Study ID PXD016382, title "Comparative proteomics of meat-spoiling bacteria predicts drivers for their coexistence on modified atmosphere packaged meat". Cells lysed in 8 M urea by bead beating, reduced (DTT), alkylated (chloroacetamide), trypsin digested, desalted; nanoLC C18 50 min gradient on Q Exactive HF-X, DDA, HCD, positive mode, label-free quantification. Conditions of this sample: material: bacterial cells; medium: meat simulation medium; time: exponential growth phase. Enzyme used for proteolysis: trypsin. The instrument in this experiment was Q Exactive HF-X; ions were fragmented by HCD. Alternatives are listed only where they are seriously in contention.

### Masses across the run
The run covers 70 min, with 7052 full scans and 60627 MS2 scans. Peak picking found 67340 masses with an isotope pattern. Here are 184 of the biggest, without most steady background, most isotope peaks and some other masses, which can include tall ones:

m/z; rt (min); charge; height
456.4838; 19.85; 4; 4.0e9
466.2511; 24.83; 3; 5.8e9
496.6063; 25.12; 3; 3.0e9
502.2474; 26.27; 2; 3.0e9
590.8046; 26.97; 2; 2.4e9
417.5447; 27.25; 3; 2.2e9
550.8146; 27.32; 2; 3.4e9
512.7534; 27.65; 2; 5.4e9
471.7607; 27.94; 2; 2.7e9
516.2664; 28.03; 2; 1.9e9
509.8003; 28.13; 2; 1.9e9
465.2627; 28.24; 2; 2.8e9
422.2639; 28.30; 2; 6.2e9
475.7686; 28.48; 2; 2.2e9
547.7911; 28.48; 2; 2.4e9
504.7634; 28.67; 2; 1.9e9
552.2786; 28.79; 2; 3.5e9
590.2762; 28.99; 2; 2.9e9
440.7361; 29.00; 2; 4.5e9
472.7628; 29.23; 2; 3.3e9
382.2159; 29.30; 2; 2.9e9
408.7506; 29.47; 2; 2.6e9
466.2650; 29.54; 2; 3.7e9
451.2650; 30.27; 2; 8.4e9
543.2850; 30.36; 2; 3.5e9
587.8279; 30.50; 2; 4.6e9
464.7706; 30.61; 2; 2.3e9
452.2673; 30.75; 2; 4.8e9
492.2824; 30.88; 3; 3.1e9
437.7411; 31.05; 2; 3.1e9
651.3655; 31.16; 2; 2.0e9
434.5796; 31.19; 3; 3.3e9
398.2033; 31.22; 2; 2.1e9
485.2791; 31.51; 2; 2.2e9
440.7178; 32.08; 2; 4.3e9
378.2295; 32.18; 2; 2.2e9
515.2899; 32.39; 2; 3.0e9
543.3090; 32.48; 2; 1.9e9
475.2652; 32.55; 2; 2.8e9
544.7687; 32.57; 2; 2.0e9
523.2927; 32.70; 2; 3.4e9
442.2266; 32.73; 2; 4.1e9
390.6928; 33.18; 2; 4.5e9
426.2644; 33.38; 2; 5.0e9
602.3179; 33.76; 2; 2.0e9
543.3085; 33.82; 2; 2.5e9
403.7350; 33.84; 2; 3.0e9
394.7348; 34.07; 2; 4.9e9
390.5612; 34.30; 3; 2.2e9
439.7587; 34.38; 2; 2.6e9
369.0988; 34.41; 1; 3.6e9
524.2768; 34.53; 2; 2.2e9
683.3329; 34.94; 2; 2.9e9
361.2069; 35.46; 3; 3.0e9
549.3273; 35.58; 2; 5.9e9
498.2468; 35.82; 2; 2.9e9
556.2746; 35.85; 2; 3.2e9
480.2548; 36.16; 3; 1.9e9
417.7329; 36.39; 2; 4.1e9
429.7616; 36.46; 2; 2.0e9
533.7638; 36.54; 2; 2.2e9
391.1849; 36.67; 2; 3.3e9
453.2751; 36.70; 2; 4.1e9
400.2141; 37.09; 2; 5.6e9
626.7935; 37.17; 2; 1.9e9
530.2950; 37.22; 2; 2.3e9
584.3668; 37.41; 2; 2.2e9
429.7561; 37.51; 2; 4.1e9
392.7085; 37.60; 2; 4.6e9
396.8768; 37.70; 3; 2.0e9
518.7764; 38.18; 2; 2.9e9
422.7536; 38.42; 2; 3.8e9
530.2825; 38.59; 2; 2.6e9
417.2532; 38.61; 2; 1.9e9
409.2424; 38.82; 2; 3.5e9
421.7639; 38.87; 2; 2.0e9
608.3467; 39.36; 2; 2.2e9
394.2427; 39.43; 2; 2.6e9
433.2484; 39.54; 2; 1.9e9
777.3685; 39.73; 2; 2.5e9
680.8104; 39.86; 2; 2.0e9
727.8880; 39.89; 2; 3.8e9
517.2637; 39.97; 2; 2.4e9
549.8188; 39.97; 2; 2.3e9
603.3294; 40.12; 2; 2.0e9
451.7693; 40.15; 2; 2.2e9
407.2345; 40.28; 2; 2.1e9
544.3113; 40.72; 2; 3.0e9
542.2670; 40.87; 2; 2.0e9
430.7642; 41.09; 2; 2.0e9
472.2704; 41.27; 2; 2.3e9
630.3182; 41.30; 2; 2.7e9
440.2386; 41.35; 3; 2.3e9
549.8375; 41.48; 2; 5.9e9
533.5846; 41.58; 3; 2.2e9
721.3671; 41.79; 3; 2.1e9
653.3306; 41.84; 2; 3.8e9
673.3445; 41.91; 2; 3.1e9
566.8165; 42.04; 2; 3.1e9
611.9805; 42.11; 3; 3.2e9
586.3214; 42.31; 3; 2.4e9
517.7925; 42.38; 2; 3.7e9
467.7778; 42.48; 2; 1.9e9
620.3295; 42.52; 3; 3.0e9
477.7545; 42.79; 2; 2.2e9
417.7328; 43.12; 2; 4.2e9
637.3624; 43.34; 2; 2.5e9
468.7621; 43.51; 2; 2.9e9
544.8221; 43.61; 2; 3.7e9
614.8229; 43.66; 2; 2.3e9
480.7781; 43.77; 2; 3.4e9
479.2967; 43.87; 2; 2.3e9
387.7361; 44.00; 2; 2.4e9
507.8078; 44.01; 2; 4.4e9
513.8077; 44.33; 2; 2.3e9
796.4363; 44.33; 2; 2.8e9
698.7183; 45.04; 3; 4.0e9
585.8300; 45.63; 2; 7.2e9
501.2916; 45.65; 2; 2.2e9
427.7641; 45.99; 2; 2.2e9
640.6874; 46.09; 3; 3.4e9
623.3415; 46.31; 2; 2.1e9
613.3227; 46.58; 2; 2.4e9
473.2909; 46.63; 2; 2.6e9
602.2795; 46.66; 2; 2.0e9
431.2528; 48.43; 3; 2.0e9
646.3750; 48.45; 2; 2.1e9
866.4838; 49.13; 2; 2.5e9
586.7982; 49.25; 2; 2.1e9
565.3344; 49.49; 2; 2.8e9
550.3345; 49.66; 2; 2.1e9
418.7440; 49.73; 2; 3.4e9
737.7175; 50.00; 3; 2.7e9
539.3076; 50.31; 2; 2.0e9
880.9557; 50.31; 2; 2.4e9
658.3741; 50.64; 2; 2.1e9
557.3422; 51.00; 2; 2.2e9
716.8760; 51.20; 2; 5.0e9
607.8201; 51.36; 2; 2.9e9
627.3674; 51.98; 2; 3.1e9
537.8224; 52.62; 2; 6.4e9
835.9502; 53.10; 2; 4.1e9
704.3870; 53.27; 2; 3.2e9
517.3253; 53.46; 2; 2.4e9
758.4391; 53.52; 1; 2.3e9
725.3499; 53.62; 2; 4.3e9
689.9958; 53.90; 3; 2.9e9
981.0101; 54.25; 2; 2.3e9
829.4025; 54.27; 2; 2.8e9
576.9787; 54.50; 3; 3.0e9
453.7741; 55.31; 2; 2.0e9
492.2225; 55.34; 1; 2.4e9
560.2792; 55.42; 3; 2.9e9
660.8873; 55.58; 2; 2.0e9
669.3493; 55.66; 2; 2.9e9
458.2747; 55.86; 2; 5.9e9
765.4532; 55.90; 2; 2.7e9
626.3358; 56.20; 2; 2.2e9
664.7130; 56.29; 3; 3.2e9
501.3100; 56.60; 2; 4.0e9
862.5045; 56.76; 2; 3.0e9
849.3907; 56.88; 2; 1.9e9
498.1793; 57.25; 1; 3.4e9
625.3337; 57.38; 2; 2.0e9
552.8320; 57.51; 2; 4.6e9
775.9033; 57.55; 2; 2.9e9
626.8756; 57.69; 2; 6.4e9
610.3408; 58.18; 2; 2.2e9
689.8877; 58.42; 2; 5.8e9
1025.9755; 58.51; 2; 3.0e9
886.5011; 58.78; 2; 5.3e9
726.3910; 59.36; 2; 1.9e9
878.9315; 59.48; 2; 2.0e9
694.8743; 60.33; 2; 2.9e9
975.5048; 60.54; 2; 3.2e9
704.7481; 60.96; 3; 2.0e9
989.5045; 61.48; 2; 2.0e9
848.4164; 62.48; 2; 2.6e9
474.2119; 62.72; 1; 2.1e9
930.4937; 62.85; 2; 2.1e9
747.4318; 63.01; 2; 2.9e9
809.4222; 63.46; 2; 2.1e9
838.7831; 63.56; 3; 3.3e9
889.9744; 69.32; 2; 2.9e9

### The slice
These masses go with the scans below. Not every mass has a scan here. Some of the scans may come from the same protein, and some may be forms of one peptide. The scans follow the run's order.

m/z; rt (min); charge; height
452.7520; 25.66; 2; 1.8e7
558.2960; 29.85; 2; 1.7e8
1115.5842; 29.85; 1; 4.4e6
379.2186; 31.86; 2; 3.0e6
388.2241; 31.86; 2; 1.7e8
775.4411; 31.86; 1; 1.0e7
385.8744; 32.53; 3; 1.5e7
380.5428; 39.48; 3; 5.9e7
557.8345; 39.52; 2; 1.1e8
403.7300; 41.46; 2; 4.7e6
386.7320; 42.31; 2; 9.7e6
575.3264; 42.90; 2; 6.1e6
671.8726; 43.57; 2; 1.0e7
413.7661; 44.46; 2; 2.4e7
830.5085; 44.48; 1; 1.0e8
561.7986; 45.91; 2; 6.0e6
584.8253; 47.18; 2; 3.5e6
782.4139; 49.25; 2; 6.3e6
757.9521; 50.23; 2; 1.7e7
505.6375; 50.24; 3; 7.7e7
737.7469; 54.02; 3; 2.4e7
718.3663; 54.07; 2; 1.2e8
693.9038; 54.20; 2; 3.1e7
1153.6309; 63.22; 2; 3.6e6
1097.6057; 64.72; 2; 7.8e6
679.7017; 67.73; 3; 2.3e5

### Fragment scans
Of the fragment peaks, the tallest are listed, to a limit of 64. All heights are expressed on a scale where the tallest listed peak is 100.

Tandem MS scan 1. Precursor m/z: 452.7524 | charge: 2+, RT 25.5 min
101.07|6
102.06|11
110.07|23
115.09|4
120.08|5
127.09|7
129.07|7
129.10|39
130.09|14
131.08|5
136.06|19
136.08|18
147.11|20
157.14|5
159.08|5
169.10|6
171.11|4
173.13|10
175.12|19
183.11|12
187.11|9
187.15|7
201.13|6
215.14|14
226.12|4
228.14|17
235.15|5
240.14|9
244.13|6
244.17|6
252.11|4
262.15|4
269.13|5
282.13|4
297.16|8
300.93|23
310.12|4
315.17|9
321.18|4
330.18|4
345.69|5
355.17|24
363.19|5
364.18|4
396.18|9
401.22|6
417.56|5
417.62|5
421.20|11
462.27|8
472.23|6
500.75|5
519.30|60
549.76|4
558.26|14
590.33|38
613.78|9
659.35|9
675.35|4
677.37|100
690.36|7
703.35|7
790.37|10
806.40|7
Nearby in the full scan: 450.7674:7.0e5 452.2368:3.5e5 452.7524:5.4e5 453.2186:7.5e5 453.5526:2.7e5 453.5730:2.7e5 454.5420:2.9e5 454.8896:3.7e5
Candidate: AGVSAGTVSR, 99%
From: LacI family DNA-binding transcriptional regulator (KII88_02210, A0AB35FXU9)
Fragment ions: a2 101.07; b2 129.07; y1 175.12; int GVS-H2O 226.12; b3 228.14; int GVS 244.13; y2 262.15; b4-H2O 297.16; b4 315.17; y7-H2O^2 330.18; y4 462.27; y5 519.30; y6 590.33; y7-H2O 659.35; y7 677.37

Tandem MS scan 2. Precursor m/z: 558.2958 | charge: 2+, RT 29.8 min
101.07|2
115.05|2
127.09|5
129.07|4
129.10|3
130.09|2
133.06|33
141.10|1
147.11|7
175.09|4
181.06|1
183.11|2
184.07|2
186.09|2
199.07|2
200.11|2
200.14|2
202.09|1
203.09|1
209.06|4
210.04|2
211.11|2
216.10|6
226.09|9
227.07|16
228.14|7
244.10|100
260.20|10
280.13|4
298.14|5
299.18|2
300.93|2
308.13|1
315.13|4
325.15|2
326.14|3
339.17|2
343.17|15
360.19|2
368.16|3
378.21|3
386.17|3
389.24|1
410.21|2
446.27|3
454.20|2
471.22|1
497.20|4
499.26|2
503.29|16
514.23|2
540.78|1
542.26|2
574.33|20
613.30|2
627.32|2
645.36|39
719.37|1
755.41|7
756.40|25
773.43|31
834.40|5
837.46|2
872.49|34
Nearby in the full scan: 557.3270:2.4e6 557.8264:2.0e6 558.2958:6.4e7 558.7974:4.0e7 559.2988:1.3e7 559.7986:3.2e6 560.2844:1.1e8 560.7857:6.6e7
Candidate: DQVQAAGGEIK, 99%
From: Ribosomal silencing factor RsfS (rsfS, A0AB35FXC9)
Fragment ions: immonium Q 101.07; int GG 115.05; int AG 129.07; y1-H2O 129.10; y1-NH3 130.09; y1 147.11; int AGG 186.09; int QA 200.11; int QV-CO 200.14; a2 216.10; b2-H2O 226.09; b2-NH3 227.07; int QV 228.14; b2 244.10; y2 260.20; int VQA 299.18; int AGGE 315.13; b3-H2O 325.15; b3-NH3 326.14; b3 343.17; y8-H2O^2 378.21; y3 389.24; y4 446.27; b4-NH3 454.20; b4 471.22; y5 503.29; b5 542.26; y6 574.33; b6 613.30; y7 645.36; y8-H2O 755.41; y8-NH3 756.40; y8 773.43; y9 872.49

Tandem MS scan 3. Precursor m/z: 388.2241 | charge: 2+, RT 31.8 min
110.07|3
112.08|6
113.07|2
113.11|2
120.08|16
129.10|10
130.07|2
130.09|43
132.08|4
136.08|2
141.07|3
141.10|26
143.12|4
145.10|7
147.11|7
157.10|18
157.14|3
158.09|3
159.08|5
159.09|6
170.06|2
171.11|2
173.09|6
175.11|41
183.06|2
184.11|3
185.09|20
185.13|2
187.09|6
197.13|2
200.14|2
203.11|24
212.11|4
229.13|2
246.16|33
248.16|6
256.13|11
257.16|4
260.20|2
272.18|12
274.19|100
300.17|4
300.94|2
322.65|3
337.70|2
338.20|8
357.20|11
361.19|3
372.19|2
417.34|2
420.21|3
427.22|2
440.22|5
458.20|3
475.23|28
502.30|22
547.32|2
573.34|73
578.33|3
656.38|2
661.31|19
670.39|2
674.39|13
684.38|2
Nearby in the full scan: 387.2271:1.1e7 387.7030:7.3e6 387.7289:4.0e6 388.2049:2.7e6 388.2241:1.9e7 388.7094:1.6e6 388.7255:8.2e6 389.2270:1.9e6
Candidate: TTALDVR, 95%
From: Ribosomal silencing factor RsfS (rsfS, A0AB35FXC9)
Fragment ions: int TA-CO 145.10; int AL-CO 157.14; y1-NH3 158.09; int TA 173.09; a2 175.11; b2-H2O 185.09; int AL 185.13; b2 203.11; b3-H2O 256.13; y2-NH3 257.16; y2 274.19; y6^2 337.70; y3-NH3 372.19; y4 502.30; y5 573.34; y6-H2O 656.38; y6 674.39

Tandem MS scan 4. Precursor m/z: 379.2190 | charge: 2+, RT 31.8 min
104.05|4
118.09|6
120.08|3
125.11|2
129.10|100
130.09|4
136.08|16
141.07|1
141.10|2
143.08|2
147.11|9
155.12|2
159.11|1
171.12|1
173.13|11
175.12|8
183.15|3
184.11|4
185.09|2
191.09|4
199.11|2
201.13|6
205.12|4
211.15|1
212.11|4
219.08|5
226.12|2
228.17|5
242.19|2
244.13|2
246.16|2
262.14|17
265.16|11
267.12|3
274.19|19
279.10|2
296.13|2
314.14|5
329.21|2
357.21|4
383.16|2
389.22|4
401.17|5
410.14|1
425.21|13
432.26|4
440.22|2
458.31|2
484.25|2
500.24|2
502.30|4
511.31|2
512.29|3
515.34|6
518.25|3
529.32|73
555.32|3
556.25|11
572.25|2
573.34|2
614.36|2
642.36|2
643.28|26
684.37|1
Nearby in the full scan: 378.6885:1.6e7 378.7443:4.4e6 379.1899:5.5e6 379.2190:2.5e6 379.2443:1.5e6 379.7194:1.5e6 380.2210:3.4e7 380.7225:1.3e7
Candidate: TT(-h2o)ALDVR, 20%; T(-h2o)TALDVR, 20%
From: Ribosomal silencing factor RsfS (rsfS, A0AB35FXC9), if the peptide is right
Fragment ions for the first candidate: y1 175.12; b2 185.09; y2 274.19; y3 389.22; b5 484.25; y4 502.30; y5 573.34

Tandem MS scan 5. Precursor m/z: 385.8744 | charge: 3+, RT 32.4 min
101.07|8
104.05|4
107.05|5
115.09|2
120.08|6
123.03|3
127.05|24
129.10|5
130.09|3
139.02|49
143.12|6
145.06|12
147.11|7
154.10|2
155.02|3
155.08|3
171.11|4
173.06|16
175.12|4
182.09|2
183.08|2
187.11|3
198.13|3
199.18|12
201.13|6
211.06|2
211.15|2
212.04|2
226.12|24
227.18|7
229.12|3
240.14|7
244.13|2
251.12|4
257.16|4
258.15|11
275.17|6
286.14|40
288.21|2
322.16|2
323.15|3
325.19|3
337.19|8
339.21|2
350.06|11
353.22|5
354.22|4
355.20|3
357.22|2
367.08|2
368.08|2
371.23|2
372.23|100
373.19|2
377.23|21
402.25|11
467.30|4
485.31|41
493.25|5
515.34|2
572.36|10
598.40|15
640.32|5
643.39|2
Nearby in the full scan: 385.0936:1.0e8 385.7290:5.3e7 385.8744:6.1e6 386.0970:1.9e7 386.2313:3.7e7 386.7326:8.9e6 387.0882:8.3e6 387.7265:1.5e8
Candidate: ANHIVALDM(ox)R, 85%
From: Ribosomal silencing factor RsfS (rsfS, A0AB35FXC9)
Fragment ions: immonium M 104.05; y1 175.12; y2 322.16; b3 323.15; y3-CH4SO 373.19

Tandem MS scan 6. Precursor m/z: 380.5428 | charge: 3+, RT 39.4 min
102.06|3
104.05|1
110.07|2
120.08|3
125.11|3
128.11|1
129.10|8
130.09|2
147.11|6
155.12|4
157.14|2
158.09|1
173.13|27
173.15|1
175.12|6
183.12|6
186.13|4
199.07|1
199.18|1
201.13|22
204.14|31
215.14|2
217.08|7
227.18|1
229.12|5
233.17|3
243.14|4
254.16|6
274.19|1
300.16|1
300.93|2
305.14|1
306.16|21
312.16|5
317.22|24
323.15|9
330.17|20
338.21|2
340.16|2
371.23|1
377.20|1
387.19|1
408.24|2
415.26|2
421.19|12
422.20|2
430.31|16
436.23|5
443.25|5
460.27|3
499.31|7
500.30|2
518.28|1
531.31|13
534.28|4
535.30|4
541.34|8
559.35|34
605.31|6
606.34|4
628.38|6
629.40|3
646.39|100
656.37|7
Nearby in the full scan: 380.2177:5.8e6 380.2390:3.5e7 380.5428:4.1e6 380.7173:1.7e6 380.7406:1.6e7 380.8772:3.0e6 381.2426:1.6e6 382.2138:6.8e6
Compared with scan 5, the neutral mass is about 15.99 Da lighter. Recurring here: that scan's b3 and y1. Moved by the same mass: scan 5's y2 to 306.16.
Candidate: ANHIVALDMR, 99%
From: Ribosomal silencing factor RsfS (rsfS, A0AB35FXC9)
Fragment ions: immonium M 104.05; immonium H 110.07; a2 158.09; y1 175.12; b3-H2O 305.14; y2 306.16; b3 323.15; a4 408.24; y3 421.19; b4 436.23; b5-NH3 518.28; y4 534.28; b5 535.30; y5 605.31; b6 606.34

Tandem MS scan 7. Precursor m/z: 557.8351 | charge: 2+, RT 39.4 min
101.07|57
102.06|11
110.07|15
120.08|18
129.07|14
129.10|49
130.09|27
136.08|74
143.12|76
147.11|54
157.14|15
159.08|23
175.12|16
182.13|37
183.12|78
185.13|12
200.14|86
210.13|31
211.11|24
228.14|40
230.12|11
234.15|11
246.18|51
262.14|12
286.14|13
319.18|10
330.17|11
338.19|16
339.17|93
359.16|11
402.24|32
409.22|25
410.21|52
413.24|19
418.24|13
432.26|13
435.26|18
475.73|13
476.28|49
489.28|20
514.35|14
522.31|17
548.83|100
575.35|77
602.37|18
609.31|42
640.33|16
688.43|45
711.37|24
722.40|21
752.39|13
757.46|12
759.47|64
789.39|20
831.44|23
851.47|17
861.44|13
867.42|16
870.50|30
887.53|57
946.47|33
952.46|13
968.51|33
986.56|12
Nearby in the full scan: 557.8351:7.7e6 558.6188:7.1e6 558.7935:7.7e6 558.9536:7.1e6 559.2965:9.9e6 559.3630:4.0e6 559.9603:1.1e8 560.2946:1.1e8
Candidate: QVQAIVTEVK, 99%
From: Ribosomal silencing factor RsfS (rsfS, A0AB35FXC9)
Fragment ions: a1 101.07; immonium E 102.06; y1-H2O 129.10; y1-NH3 130.09; y1 147.11; int AI-CO 157.14; int AI 185.13; a2 200.14; b2-H2O 210.13; b2-NH3 211.11; b2 228.14; y2 246.18; int VTE 330.17; b3-H2O 338.19; b3-NH3 339.17; b4-NH3 410.21; y8-H2O^2 435.26; y4 476.28; b5-H2O 522.31; p-H2O^2 548.83; y5 575.35; y6 688.43; y7 759.47; b8-H2O 851.47; y8-NH3 870.50; y8 887.53
Looks chimeric with: HIDTAAIYGNEASVGR (3+, m/z 558.62): y1 175.12; y4 418.24; y5 489.28; b6 609.31; b7 722.40; y8 789.39; y9 952.46

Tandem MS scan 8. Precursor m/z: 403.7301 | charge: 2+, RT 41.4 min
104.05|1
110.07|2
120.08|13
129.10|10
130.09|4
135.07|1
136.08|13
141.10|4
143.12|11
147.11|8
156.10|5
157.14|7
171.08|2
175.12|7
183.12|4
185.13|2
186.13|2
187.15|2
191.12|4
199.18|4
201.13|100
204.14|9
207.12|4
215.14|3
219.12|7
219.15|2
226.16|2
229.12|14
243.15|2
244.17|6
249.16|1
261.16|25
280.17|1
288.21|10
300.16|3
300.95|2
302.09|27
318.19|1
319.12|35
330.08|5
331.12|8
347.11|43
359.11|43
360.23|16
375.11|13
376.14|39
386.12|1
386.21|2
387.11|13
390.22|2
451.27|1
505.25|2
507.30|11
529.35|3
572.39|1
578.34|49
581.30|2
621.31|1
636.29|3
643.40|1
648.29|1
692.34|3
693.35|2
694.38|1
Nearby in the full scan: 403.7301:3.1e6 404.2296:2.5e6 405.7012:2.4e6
Candidate: DIAFVGGK, 99%
From: LacI family DNA-binding transcriptional regulator (KII88_02210, A0AB35FXU9)
Fragment ions: immonium F 120.08; y1-H2O 129.10; y1-NH3 130.09; y1 147.11; int IA-CO 157.14; int IA 185.13; y2-H2O 186.13; int AF-CO 191.12; a2 201.13; y2 204.14; int AF 219.12; b2 229.12; y3-H2O 243.15; y3 261.16; b3 300.16; int AFV 318.19; y4 360.23; y5 507.30; y6 578.34

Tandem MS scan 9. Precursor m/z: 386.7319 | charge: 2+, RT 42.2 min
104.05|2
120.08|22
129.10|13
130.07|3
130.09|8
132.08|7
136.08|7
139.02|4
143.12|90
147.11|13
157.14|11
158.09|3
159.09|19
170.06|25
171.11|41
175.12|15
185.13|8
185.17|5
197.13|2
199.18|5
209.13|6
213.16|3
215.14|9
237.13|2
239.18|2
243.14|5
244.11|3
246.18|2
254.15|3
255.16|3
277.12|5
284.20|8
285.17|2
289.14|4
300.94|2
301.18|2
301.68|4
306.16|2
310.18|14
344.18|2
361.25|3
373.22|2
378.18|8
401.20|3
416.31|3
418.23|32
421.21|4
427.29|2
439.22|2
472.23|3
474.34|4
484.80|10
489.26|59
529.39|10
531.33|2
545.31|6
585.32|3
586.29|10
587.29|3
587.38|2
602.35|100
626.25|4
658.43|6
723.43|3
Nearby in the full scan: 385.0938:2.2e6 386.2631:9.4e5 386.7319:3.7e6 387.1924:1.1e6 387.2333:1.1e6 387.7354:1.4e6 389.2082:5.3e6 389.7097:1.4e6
Candidate: AVLAGWR, 98%
From: LacI family DNA-binding transcriptional regulator (KII88_02210, A0AB35FXU9)
Fragment ions: a2 143.12; int LA-CO 157.14; y1-NH3 158.09; immonium W 159.09; b2 171.11; y1 175.12; int LA 185.13; int VL-CO 185.17; int VL 213.16; int GW 244.11; b3 284.20; y5^2 301.68; y2-NH3 344.18; y3-NH3 401.20; y3 418.23; y4 489.26; y5-NH3 585.32; y5 602.35

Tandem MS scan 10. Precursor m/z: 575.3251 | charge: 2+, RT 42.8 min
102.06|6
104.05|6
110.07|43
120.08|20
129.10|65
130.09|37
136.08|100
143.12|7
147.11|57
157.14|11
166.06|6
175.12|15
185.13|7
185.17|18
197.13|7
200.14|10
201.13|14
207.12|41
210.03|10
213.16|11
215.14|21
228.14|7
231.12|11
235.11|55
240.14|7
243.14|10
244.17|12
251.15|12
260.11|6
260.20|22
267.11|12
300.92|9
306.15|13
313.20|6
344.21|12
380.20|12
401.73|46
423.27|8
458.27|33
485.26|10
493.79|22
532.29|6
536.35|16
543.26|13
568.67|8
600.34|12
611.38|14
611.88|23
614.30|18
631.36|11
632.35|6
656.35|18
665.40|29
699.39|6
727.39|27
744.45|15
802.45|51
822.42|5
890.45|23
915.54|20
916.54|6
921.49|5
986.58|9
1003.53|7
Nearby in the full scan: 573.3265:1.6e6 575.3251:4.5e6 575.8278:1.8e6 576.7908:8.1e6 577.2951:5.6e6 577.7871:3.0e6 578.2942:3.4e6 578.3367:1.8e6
Candidate: YAIHELYLK, 99%
From: LacI family DNA-binding transcriptional regulator (KII88_02210, A0AB35FXU9)
Fragment ions: immonium E 102.06; immonium H 110.07; y1-H2O 129.10; y1-NH3 130.09; immonium Y 136.08; y1 147.11; int AI-CO 157.14; int AI 185.13; a2 207.12; int EL-CO 215.14; b2 235.11; int EL 243.14; int IH 251.15; y2 260.20; int HE 267.11; int IHE 380.20; y6^2 401.73; y3 423.27; y7^2 458.27; b4 485.26; y8^2 493.79; y4 536.35; int HELY 543.26; b5 614.30; y5 665.40; a6 699.39; b6 727.39; y6 802.45; b7 890.45; y7 915.54; y8 986.58; b8 1003.53

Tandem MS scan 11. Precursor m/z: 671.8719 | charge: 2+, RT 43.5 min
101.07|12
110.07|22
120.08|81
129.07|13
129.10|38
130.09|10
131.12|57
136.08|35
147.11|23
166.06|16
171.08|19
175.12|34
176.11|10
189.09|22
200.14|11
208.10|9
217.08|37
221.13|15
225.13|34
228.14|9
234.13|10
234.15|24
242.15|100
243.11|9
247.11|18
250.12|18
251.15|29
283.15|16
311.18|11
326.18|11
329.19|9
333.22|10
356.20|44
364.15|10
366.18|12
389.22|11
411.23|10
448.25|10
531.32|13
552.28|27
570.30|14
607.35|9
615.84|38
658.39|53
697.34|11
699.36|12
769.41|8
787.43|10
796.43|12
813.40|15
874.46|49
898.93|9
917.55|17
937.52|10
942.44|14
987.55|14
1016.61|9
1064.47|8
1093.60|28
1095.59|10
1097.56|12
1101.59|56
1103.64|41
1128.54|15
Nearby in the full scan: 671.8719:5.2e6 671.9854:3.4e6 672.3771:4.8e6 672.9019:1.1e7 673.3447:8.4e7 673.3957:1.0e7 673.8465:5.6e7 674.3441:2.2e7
Candidate: LQNLSEPLDVSK, 99%
From: LacI family DNA-binding transcriptional regulator (KII88_02210, A0AB35FXU9)
Fragment ions: immonium Q 101.07; y1-H2O 129.10; y1-NH3 130.09; y1 147.11; b2-NH3 225.13; y2 234.15; b2 242.15; int PLD 326.18; y3 333.22; b3 356.20; y4 448.25; y6 658.39; y7 787.43; y8 874.46; y9 987.55; y10 1101.59
Looks chimeric with: TDFAGQHQSVENFYVDR (3+, m/z 671.65): y1 175.12; b2 217.08; b3 364.15; y4 552.28; y5 699.36; y6 813.40; y7 942.44; y9 1128.54

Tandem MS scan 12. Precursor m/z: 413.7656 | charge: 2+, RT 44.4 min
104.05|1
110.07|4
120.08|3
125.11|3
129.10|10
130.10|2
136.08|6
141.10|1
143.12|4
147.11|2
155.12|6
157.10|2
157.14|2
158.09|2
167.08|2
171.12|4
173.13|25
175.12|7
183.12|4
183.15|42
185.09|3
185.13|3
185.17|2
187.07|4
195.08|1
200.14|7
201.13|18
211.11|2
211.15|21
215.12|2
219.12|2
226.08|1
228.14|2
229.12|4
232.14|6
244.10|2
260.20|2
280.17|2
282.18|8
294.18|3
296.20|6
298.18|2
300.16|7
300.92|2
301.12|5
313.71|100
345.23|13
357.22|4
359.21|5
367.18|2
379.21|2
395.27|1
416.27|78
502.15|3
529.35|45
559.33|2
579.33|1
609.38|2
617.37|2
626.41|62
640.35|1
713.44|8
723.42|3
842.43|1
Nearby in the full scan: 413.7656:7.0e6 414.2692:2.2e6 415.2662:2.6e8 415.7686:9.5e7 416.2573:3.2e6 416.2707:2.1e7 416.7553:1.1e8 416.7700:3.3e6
Candidate: LSPLALGR, 99%
From: Sodium:proton antiporter (KII88_05110, A0AB35FZE3)
Fragment ions: int LG-CO 143.12; int SP-CO 157.10; int LA-CO 157.14; y1-NH3 158.09; int SP-H2O 167.08; int LG 171.12; a2 173.13; y1 175.12; b2-H2O 183.12; int PL-CO 183.15; int SP 185.09; int LA 185.13; b2 201.13; int PL 211.15; y2-NH3 215.12; y2 232.14; b3-H2O 280.17; int PLA 282.18; b3 298.18; y6^2 313.71; y3 345.23; y7^2 357.22; int PLAL 395.27; y4 416.27; y5 529.35; y6-NH3 609.38; y6 626.41; y7 713.44

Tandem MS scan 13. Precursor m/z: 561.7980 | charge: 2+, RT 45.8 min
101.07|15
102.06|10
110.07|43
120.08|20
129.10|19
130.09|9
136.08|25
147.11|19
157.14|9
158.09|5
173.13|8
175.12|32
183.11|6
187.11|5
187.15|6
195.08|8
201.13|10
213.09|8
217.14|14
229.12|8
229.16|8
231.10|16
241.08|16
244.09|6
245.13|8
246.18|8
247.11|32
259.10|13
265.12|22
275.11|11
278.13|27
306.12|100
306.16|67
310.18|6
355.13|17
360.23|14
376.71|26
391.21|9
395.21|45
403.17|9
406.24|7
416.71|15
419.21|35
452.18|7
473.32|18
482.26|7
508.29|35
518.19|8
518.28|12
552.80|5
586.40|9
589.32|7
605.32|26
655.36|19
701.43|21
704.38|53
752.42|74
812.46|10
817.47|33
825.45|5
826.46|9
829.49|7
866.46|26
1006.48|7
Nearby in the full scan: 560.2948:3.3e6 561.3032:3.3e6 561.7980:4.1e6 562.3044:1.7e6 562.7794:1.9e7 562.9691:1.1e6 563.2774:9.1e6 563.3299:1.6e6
Compared with scan 6, the neutral mass is about 17.03 Da lighter. The peaks in common include that scan's y1, y2 and y5. Shifted by that mass: scan 6's b3 to 306.12, b4 to 419.21, b5 to 518.28, b6 to 589.32.
Candidate: AN(-nh3)HIVALDMR, 70%
From: Ribosomal silencing factor RsfS (rsfS, A0AB35FXC9), if the peptide is right
Fragment ions: immonium H 110.07; y1-NH3 158.09; y1 175.12; a3 278.13; b3 306.12; y2 306.16; b4 419.21; b5 518.28; p-H2O^2 552.80; b6 589.32; y5 605.32; y6 704.38; y7 817.47

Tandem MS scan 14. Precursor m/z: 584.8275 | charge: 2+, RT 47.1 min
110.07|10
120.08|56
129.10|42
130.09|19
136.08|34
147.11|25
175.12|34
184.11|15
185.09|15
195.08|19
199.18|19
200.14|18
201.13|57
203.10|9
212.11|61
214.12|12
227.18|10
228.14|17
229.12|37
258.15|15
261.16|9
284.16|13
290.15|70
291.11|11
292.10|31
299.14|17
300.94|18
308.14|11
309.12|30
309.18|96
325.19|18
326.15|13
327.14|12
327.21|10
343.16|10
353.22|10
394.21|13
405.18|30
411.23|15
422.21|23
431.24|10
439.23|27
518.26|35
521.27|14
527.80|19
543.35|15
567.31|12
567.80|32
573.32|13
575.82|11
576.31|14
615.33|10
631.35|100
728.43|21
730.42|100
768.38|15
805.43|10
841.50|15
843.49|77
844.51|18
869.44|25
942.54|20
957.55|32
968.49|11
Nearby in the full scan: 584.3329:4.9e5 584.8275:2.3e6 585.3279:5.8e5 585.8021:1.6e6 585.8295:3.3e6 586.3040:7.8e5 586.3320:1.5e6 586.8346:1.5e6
Candidate: NPNLVLIDDR, 99%
From: LacI family DNA-binding transcriptional regulator (KII88_02210, A0AB35FXU9)
Fragment ions: y1 175.12; a2 184.11; b2-NH3 195.08; int LI-CO 199.18; int NL-CO 200.14; int ID-CO 201.13; b2 212.11; int LI 227.18; int NL 228.14; int ID 229.12; y2 290.15; b3-H2O 308.14; b3-NH3 309.12; int PNL 325.19; b3 326.15; int NLV 327.21; y3 405.18; b4-NH3 422.21; b4 439.23; y4 518.26; b5-NH3 521.27; y9^2 527.80; p-H2O^2 575.82; p-NH3^2 576.31; y5 631.35; y6 730.42; y7 843.49; y8 957.55

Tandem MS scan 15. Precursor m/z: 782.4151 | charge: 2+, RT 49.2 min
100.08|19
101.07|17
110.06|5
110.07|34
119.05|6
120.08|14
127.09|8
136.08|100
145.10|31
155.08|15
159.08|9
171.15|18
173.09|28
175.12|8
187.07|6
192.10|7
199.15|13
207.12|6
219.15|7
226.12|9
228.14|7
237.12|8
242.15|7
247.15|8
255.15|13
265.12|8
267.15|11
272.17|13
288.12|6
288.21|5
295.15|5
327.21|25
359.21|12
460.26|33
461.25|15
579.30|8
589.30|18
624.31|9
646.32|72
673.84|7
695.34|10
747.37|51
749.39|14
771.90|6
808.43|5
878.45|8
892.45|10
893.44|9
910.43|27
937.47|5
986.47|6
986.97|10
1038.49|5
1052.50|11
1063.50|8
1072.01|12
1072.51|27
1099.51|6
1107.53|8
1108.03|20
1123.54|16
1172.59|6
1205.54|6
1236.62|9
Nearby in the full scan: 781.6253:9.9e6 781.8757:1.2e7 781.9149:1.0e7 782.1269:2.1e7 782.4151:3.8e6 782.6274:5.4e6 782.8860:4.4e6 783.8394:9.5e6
Candidate: VVQLADELAYNAEK picked at isotope +1, 50%; VVQIADELAYNAEK picked at isotope +1, 50%
From: LacI family DNA-binding transcriptional regulator (KII88_02210, A0AB35FXU9)
Fragment ions for the first candidate: immonium Q 101.07; immonium Y 136.08; a2 171.15; b2 199.15; b3 327.21; y5 624.31; y12-H2O^2 673.84; y6 695.34; y7 808.43; y8 937.47; y9 1052.50; y10 1123.54; y11 1236.62

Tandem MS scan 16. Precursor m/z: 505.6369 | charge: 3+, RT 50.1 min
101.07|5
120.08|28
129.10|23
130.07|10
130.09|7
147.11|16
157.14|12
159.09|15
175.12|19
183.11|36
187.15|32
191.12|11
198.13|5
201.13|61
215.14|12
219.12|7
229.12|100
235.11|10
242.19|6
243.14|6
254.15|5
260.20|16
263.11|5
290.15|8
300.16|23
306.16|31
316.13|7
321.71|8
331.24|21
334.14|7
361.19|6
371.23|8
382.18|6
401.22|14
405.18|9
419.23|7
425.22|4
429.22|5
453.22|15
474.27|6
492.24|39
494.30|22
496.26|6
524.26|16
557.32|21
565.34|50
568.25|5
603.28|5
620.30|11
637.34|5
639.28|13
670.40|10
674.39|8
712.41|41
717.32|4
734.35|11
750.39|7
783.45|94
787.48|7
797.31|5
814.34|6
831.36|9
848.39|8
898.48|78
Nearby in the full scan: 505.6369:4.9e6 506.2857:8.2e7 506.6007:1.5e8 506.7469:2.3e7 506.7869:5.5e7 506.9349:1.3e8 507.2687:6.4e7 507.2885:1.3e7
Candidate: TLLETAVIAVDNKK, 90%
From: Ribosomal silencing factor RsfS (rsfS, A0AB35FXC9)
Fragment ions: y1-H2O 129.10; y1-NH3 130.09; y1 147.11; a2 187.15; b2 215.14; y6 674.39; y7 787.48

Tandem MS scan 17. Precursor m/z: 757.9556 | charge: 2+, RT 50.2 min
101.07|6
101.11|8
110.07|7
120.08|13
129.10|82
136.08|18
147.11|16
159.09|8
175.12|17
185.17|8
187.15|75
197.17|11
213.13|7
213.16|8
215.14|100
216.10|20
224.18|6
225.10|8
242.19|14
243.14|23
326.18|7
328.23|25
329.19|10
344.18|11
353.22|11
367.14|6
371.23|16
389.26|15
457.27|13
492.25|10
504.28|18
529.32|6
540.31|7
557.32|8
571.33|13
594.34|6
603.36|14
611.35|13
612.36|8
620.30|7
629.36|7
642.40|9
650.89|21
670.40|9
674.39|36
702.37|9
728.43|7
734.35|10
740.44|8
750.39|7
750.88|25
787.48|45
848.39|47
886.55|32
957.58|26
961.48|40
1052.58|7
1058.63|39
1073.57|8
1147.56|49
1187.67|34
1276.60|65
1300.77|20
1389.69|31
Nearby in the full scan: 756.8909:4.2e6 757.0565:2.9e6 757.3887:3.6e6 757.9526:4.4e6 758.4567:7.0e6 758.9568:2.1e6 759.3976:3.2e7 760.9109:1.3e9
The same neutral mass as scan 16, at another charge and at about the same time. The peaks in common include scan 16's b2, y1, y6 and y7.
Candidate: TLLETAVIAVDNKK, 99%
From: Ribosomal silencing factor RsfS (rsfS, A0AB35FXC9)
Fragment ions: immonium K 101.11; y1-H2O 129.10; y1 147.11; int VI-CO 185.17; a2 187.15; int VI 213.16; b2 215.14; int LE 243.14; int LET-H2O 326.18; b3 328.23; int LET 344.18; y3 389.26; b4 457.27; y4 504.28; b5-H2O 540.31; y11^2 594.34; y5 603.36; b6-H2O 611.35; b6 629.36; y12^2 650.89; y6 674.39; b7 728.43; y7 787.48; y8 886.55; y9 957.58; y10 1058.63; y11 1187.67; y12 1300.77

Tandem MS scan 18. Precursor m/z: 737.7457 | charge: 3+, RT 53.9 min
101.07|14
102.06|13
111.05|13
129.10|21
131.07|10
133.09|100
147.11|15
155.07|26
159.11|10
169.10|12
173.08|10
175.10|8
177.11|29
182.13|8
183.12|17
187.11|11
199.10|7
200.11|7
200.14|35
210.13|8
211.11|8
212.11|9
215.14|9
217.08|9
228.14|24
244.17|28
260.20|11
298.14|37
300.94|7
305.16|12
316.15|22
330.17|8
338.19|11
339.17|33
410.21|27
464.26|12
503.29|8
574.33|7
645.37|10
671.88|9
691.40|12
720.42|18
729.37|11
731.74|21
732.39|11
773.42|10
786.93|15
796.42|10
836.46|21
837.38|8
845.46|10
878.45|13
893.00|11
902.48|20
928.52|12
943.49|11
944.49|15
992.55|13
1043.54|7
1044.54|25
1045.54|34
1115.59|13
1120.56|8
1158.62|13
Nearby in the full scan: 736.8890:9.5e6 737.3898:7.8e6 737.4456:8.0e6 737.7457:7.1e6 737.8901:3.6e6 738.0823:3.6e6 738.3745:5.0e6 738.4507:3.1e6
Against scan 2, this peptide measures about 1095.64 Da heavier. Recurring here: scan 2's y1, y2, y5, y6, y7 and y8.
Candidate: QVQAIVTEVKDQVQAAGGEIK, 99%
From: Ribosomal silencing factor RsfS (rsfS, A0AB35FXC9)
Fragment ions: a1 101.07; immonium E 102.06; y1-H2O 129.10; y1 147.11; int AAG 200.11; a2 200.14; b2-H2O 210.13; b2-NH3 211.11; b2 228.14; y2 260.20; int VTE 330.17; b3-H2O 338.19; b3-NH3 339.17; b4-NH3 410.21; y5 503.29; y6 574.33; y7 645.37; y13^2 671.88; p-H2O^3 731.74; y8 773.42; y15^2 786.93; y16^2 836.46; y17^2 893.00; y18^2 928.52; y19^2 992.55; y11 1115.59

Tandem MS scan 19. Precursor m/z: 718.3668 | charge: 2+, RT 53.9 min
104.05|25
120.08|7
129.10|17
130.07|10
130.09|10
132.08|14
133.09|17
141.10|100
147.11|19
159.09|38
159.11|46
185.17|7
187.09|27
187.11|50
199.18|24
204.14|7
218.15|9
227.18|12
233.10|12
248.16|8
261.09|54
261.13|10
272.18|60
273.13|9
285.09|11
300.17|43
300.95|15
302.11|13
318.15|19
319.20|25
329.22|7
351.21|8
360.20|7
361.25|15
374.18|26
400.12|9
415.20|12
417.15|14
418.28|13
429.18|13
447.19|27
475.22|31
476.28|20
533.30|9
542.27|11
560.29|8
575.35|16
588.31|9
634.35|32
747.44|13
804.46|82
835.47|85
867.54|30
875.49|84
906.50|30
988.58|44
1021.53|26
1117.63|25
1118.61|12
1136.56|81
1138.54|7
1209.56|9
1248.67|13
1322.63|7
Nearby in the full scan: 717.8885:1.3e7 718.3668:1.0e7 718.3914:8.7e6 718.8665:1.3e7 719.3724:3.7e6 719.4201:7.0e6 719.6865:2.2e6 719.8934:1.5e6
Candidate: LWDDAPYVDLTK, 99%
From: Ribosomal silencing factor RsfS (rsfS, A0AB35FXC9)
Fragment ions: y1-H2O 129.10; y1-NH3 130.09; y1 147.11; immonium W 159.09; y2 248.16; a2 272.18; b2 300.17; int PYV 360.20; y3 361.25; int WDD 417.15; int PYVD 475.22; y4 476.28; y5 575.35; int PYVDL 588.31; y7 835.47; y8 906.50; y9 1021.53; y10 1136.56; y11 1322.63
Looks chimeric with: SVMELAGITDVTAK (2+, m/z 717.89): b2 187.11; y2 218.15; b3 318.15; y3 319.20; b4 447.19; y5 533.30; y6 634.35; y8 804.46; y9 875.49; y10 988.58; y11 1117.63; y12 1248.67

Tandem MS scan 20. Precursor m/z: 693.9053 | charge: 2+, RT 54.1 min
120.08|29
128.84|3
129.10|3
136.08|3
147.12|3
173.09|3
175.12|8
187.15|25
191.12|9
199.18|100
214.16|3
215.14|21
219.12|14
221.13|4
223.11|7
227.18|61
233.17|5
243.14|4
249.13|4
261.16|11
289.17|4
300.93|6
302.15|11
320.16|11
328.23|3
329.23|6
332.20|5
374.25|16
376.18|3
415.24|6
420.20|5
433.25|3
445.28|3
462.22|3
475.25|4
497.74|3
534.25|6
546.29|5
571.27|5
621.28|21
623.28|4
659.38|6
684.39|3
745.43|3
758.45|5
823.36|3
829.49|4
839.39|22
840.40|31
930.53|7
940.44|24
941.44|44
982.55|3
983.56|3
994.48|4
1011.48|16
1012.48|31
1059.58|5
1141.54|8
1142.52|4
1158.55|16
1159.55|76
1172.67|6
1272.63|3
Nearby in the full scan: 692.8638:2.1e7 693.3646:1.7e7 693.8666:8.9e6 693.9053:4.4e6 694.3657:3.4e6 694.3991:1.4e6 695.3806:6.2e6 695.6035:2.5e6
Relative to scan 16, this peptide measures about 128.09 Da lighter. The peaks in common include that scan's b2 and y1. Moved by the same mass: that scan's y6 to 546.29 (y5 here), y7 to 659.38 (y6 here).
Candidate: TLLETAVIAVDNK, 90%
From: Ribosomal silencing factor RsfS (rsfS, A0AB35FXC9)
Fragment ions: y1-H2O 129.10; y1 147.12; a2 187.15; b2 215.14; y2 261.16; b3 328.23; y3 376.18; y8^2 415.24; y4 475.25; y5 546.29; y6 659.38; y7 758.45; y8 829.49; y9 930.53; y10 1059.58; y11 1172.67
Looks chimeric with: IIFATFASNMNR (2+, m/z 692.87): y1 175.12; b2 227.18; y2 289.17; b3 374.25; b4 445.28; y4 534.25; y5 621.28; y7 839.39; y8 940.44; y9 1011.48; y10 1158.55

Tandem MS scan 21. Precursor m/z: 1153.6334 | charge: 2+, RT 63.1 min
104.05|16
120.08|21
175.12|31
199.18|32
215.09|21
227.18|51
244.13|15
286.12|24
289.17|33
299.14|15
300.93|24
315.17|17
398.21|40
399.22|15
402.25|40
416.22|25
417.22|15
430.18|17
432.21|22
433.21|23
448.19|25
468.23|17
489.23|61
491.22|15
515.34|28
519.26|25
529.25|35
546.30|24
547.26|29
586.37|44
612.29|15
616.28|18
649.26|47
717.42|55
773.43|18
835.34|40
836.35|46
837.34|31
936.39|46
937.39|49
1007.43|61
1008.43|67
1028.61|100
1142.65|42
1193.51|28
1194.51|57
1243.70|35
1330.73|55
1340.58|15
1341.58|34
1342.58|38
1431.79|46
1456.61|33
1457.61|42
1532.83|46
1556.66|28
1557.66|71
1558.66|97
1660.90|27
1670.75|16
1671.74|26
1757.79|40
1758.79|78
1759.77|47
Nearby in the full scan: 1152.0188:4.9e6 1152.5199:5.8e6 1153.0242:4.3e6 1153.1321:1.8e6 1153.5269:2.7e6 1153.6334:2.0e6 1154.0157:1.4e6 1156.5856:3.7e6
Candidate: LLVDGFQTTSTNPTLMALLNR picked at isotope +1, 99%
From: Sodium:proton antiporter (KII88_05110, A0AB35FZE3)
Fragment ions: immonium M 104.05; immonium F 120.08; y1 175.12; a2 199.18; b2 227.18; y2 289.17; y3 402.25; int DGFQ 448.19; y4 515.34; y5 586.37; y6 717.42; b7 773.43; y9 1028.61; y10 1142.65; y11 1243.70; y12 1330.73; y13 1431.79; y14 1532.83; y15 1660.90

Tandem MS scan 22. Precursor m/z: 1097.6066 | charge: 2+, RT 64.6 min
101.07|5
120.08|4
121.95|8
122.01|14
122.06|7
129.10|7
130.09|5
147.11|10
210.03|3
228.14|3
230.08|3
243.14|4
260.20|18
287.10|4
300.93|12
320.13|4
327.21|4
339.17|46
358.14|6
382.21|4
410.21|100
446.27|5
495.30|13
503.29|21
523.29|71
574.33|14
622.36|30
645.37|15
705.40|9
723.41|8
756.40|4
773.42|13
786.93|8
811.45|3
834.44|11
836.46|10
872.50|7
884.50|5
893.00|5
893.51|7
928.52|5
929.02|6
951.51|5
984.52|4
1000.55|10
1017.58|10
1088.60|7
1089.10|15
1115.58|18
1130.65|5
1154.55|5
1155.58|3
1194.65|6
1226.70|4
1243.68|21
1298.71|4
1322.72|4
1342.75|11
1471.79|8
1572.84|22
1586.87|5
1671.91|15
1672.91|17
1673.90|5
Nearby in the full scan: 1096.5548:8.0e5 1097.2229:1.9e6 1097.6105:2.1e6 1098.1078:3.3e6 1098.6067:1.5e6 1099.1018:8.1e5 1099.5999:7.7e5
Against scan 18, this peptide measures about 17.02 Da lighter. The peaks in common include scan 18's y6, y7, y8, y11, y15^2, y16^2, y17^2 and y18^2.
Candidate: (pyro)-QVQAIVTEVKDQVQAAGGEIK, 99%
From: Ribosomal silencing factor RsfS (rsfS, A0AB35FXC9)
Fragment ions: immonium Q 101.07; y1-H2O 129.10; y1-NH3 130.09; y1 147.11; int VQ 228.14; int EI 243.14; y2 260.20; b3 339.17; a4 382.21; b4 410.21; y4 446.27; a5 495.30; y5 503.29; b5 523.29; y6 574.33; b6 622.36; y7 645.37; b7-H2O 705.40; b7 723.41; y8-NH3 756.40; y8 773.42; y15^2 786.93; b8-H2O 834.44; y16^2 836.46; y9 872.50; y17-NH3^2 884.50; y17^2 893.00; y17^2+i 893.51; y18^2 928.52; y18^2+i 929.02; b9 951.51; y10 1000.55; p-H2O^2 1088.60; p-NH3^2 1089.10; y11 1115.58; b11 1194.65; y12 1243.68; b12 1322.72; y13 1342.75; y14 1471.79; y15 1572.84; y16 1671.91; y16+i 1672.91; b16-H2O 1673.90

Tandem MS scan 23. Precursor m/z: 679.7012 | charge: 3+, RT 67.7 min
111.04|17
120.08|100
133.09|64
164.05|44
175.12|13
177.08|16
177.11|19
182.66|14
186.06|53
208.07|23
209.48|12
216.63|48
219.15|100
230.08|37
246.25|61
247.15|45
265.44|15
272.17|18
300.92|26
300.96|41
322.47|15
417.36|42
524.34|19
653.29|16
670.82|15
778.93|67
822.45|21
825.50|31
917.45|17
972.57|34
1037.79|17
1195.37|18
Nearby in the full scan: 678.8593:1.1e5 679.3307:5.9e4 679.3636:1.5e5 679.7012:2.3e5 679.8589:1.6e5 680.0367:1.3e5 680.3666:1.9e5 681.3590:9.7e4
Candidate: FVFSPMNELFTSLHVLR, 90%
From: Winged helix-turn-helix transcriptional regulator (KIJ12_04465, A0A9Q3SVA3)
Fragment ions: immonium F 120.08; y1 175.12; a2 219.15; b2 247.15; y4 524.34; y13^2 778.93; y14^2 822.45; y7 825.50; y8 972.57

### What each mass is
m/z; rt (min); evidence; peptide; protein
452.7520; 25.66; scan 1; AGVSAGTVSR; LacI family DNA-binding transcriptional regulator (A0AB35FXU9)
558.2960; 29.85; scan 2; DQVQAAGGEIK; rsfS
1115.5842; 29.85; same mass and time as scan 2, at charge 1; DQVQAAGGEIK; rsfS
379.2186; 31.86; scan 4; TT(-h2o)ALDVR (only a guess); rsfS, if the peptide is right
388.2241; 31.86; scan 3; TTALDVR; rsfS
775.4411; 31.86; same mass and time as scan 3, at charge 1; TTALDVR; rsfS
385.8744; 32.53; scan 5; ANHIVALDM(ox)R; rsfS
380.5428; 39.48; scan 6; ANHIVALDMR; rsfS
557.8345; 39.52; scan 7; QVQAIVTEVK; rsfS
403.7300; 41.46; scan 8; DIAFVGGK; LacI family DNA-binding transcriptional regulator (A0AB35FXU9)
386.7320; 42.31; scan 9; AVLAGWR; LacI family DNA-binding transcriptional regulator (A0AB35FXU9)
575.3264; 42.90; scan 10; YAIHELYLK; LacI family DNA-binding transcriptional regulator (A0AB35FXU9)
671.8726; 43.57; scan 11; LQNLSEPLDVSK; LacI family DNA-binding transcriptional regulator (A0AB35FXU9)
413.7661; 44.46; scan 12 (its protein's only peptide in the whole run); LSPLALGR; Sodium:proton antiporter (A0AB35FZE3) (rests on one peptide)
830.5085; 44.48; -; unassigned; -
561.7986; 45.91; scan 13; AN(-nh3)HIVALDMR (uncertain); rsfS, if the peptide is right
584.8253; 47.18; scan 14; NPNLVLIDDR; LacI family DNA-binding transcriptional regulator (A0AB35FXU9)
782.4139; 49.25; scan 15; VVQLADELAYNAEK picked at isotope +1 (I or L uncertain); LacI family DNA-binding transcriptional regulator (A0AB35FXU9)
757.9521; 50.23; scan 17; TLLETAVIAVDNKK; rsfS
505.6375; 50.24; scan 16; TLLETAVIAVDNKK; rsfS
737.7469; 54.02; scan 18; QVQAIVTEVKDQVQAAGGEIK; rsfS
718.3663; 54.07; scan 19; LWDDAPYVDLTK; rsfS
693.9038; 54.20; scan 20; TLLETAVIAVDNK; rsfS
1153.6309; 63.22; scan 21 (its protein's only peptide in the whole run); LLVDGFQTTSTNPTLMALLNR picked at isotope +1; Sodium:proton antiporter (A0AB35FZE3) (rests on one peptide)
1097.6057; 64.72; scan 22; (pyro)-QVQAIVTEVKDQVQAAGGEIK; rsfS
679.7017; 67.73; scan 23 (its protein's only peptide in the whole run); FVFSPMNELFTSLHVLR; Winged helix-turn-helix transcriptional regulator (A0A9Q3SVA3) (rests on one peptide)

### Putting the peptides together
- Scans 1, 8, 9, 10, 11, 14 and 15: 7 peptides of LacI family DNA-binding transcriptional regulator (KII88_02210, A0AB35FXU9). These scans cover residues 11-20, 38-51, 103-114, 127-145, 177-184 and 219-225 of its 332 residues.
- Scans 2, 3, 5, 6, 7, 16, 17, 18, 19, 20 and 22: 8 peptides of Ribosomal silencing factor RsfS (rsfS, A0AB35FXC9). These scans cover residues 2-32, 51-71 and 107-118 of its 123 residues. Scans 4 and 13 may belong here too.
- Scans 12 and 21: 2 peptides of Sodium:proton antiporter (KII88_05110, A0AB35FZE3). These scans cover residues 278-298 and 382-389 of its 453 residues.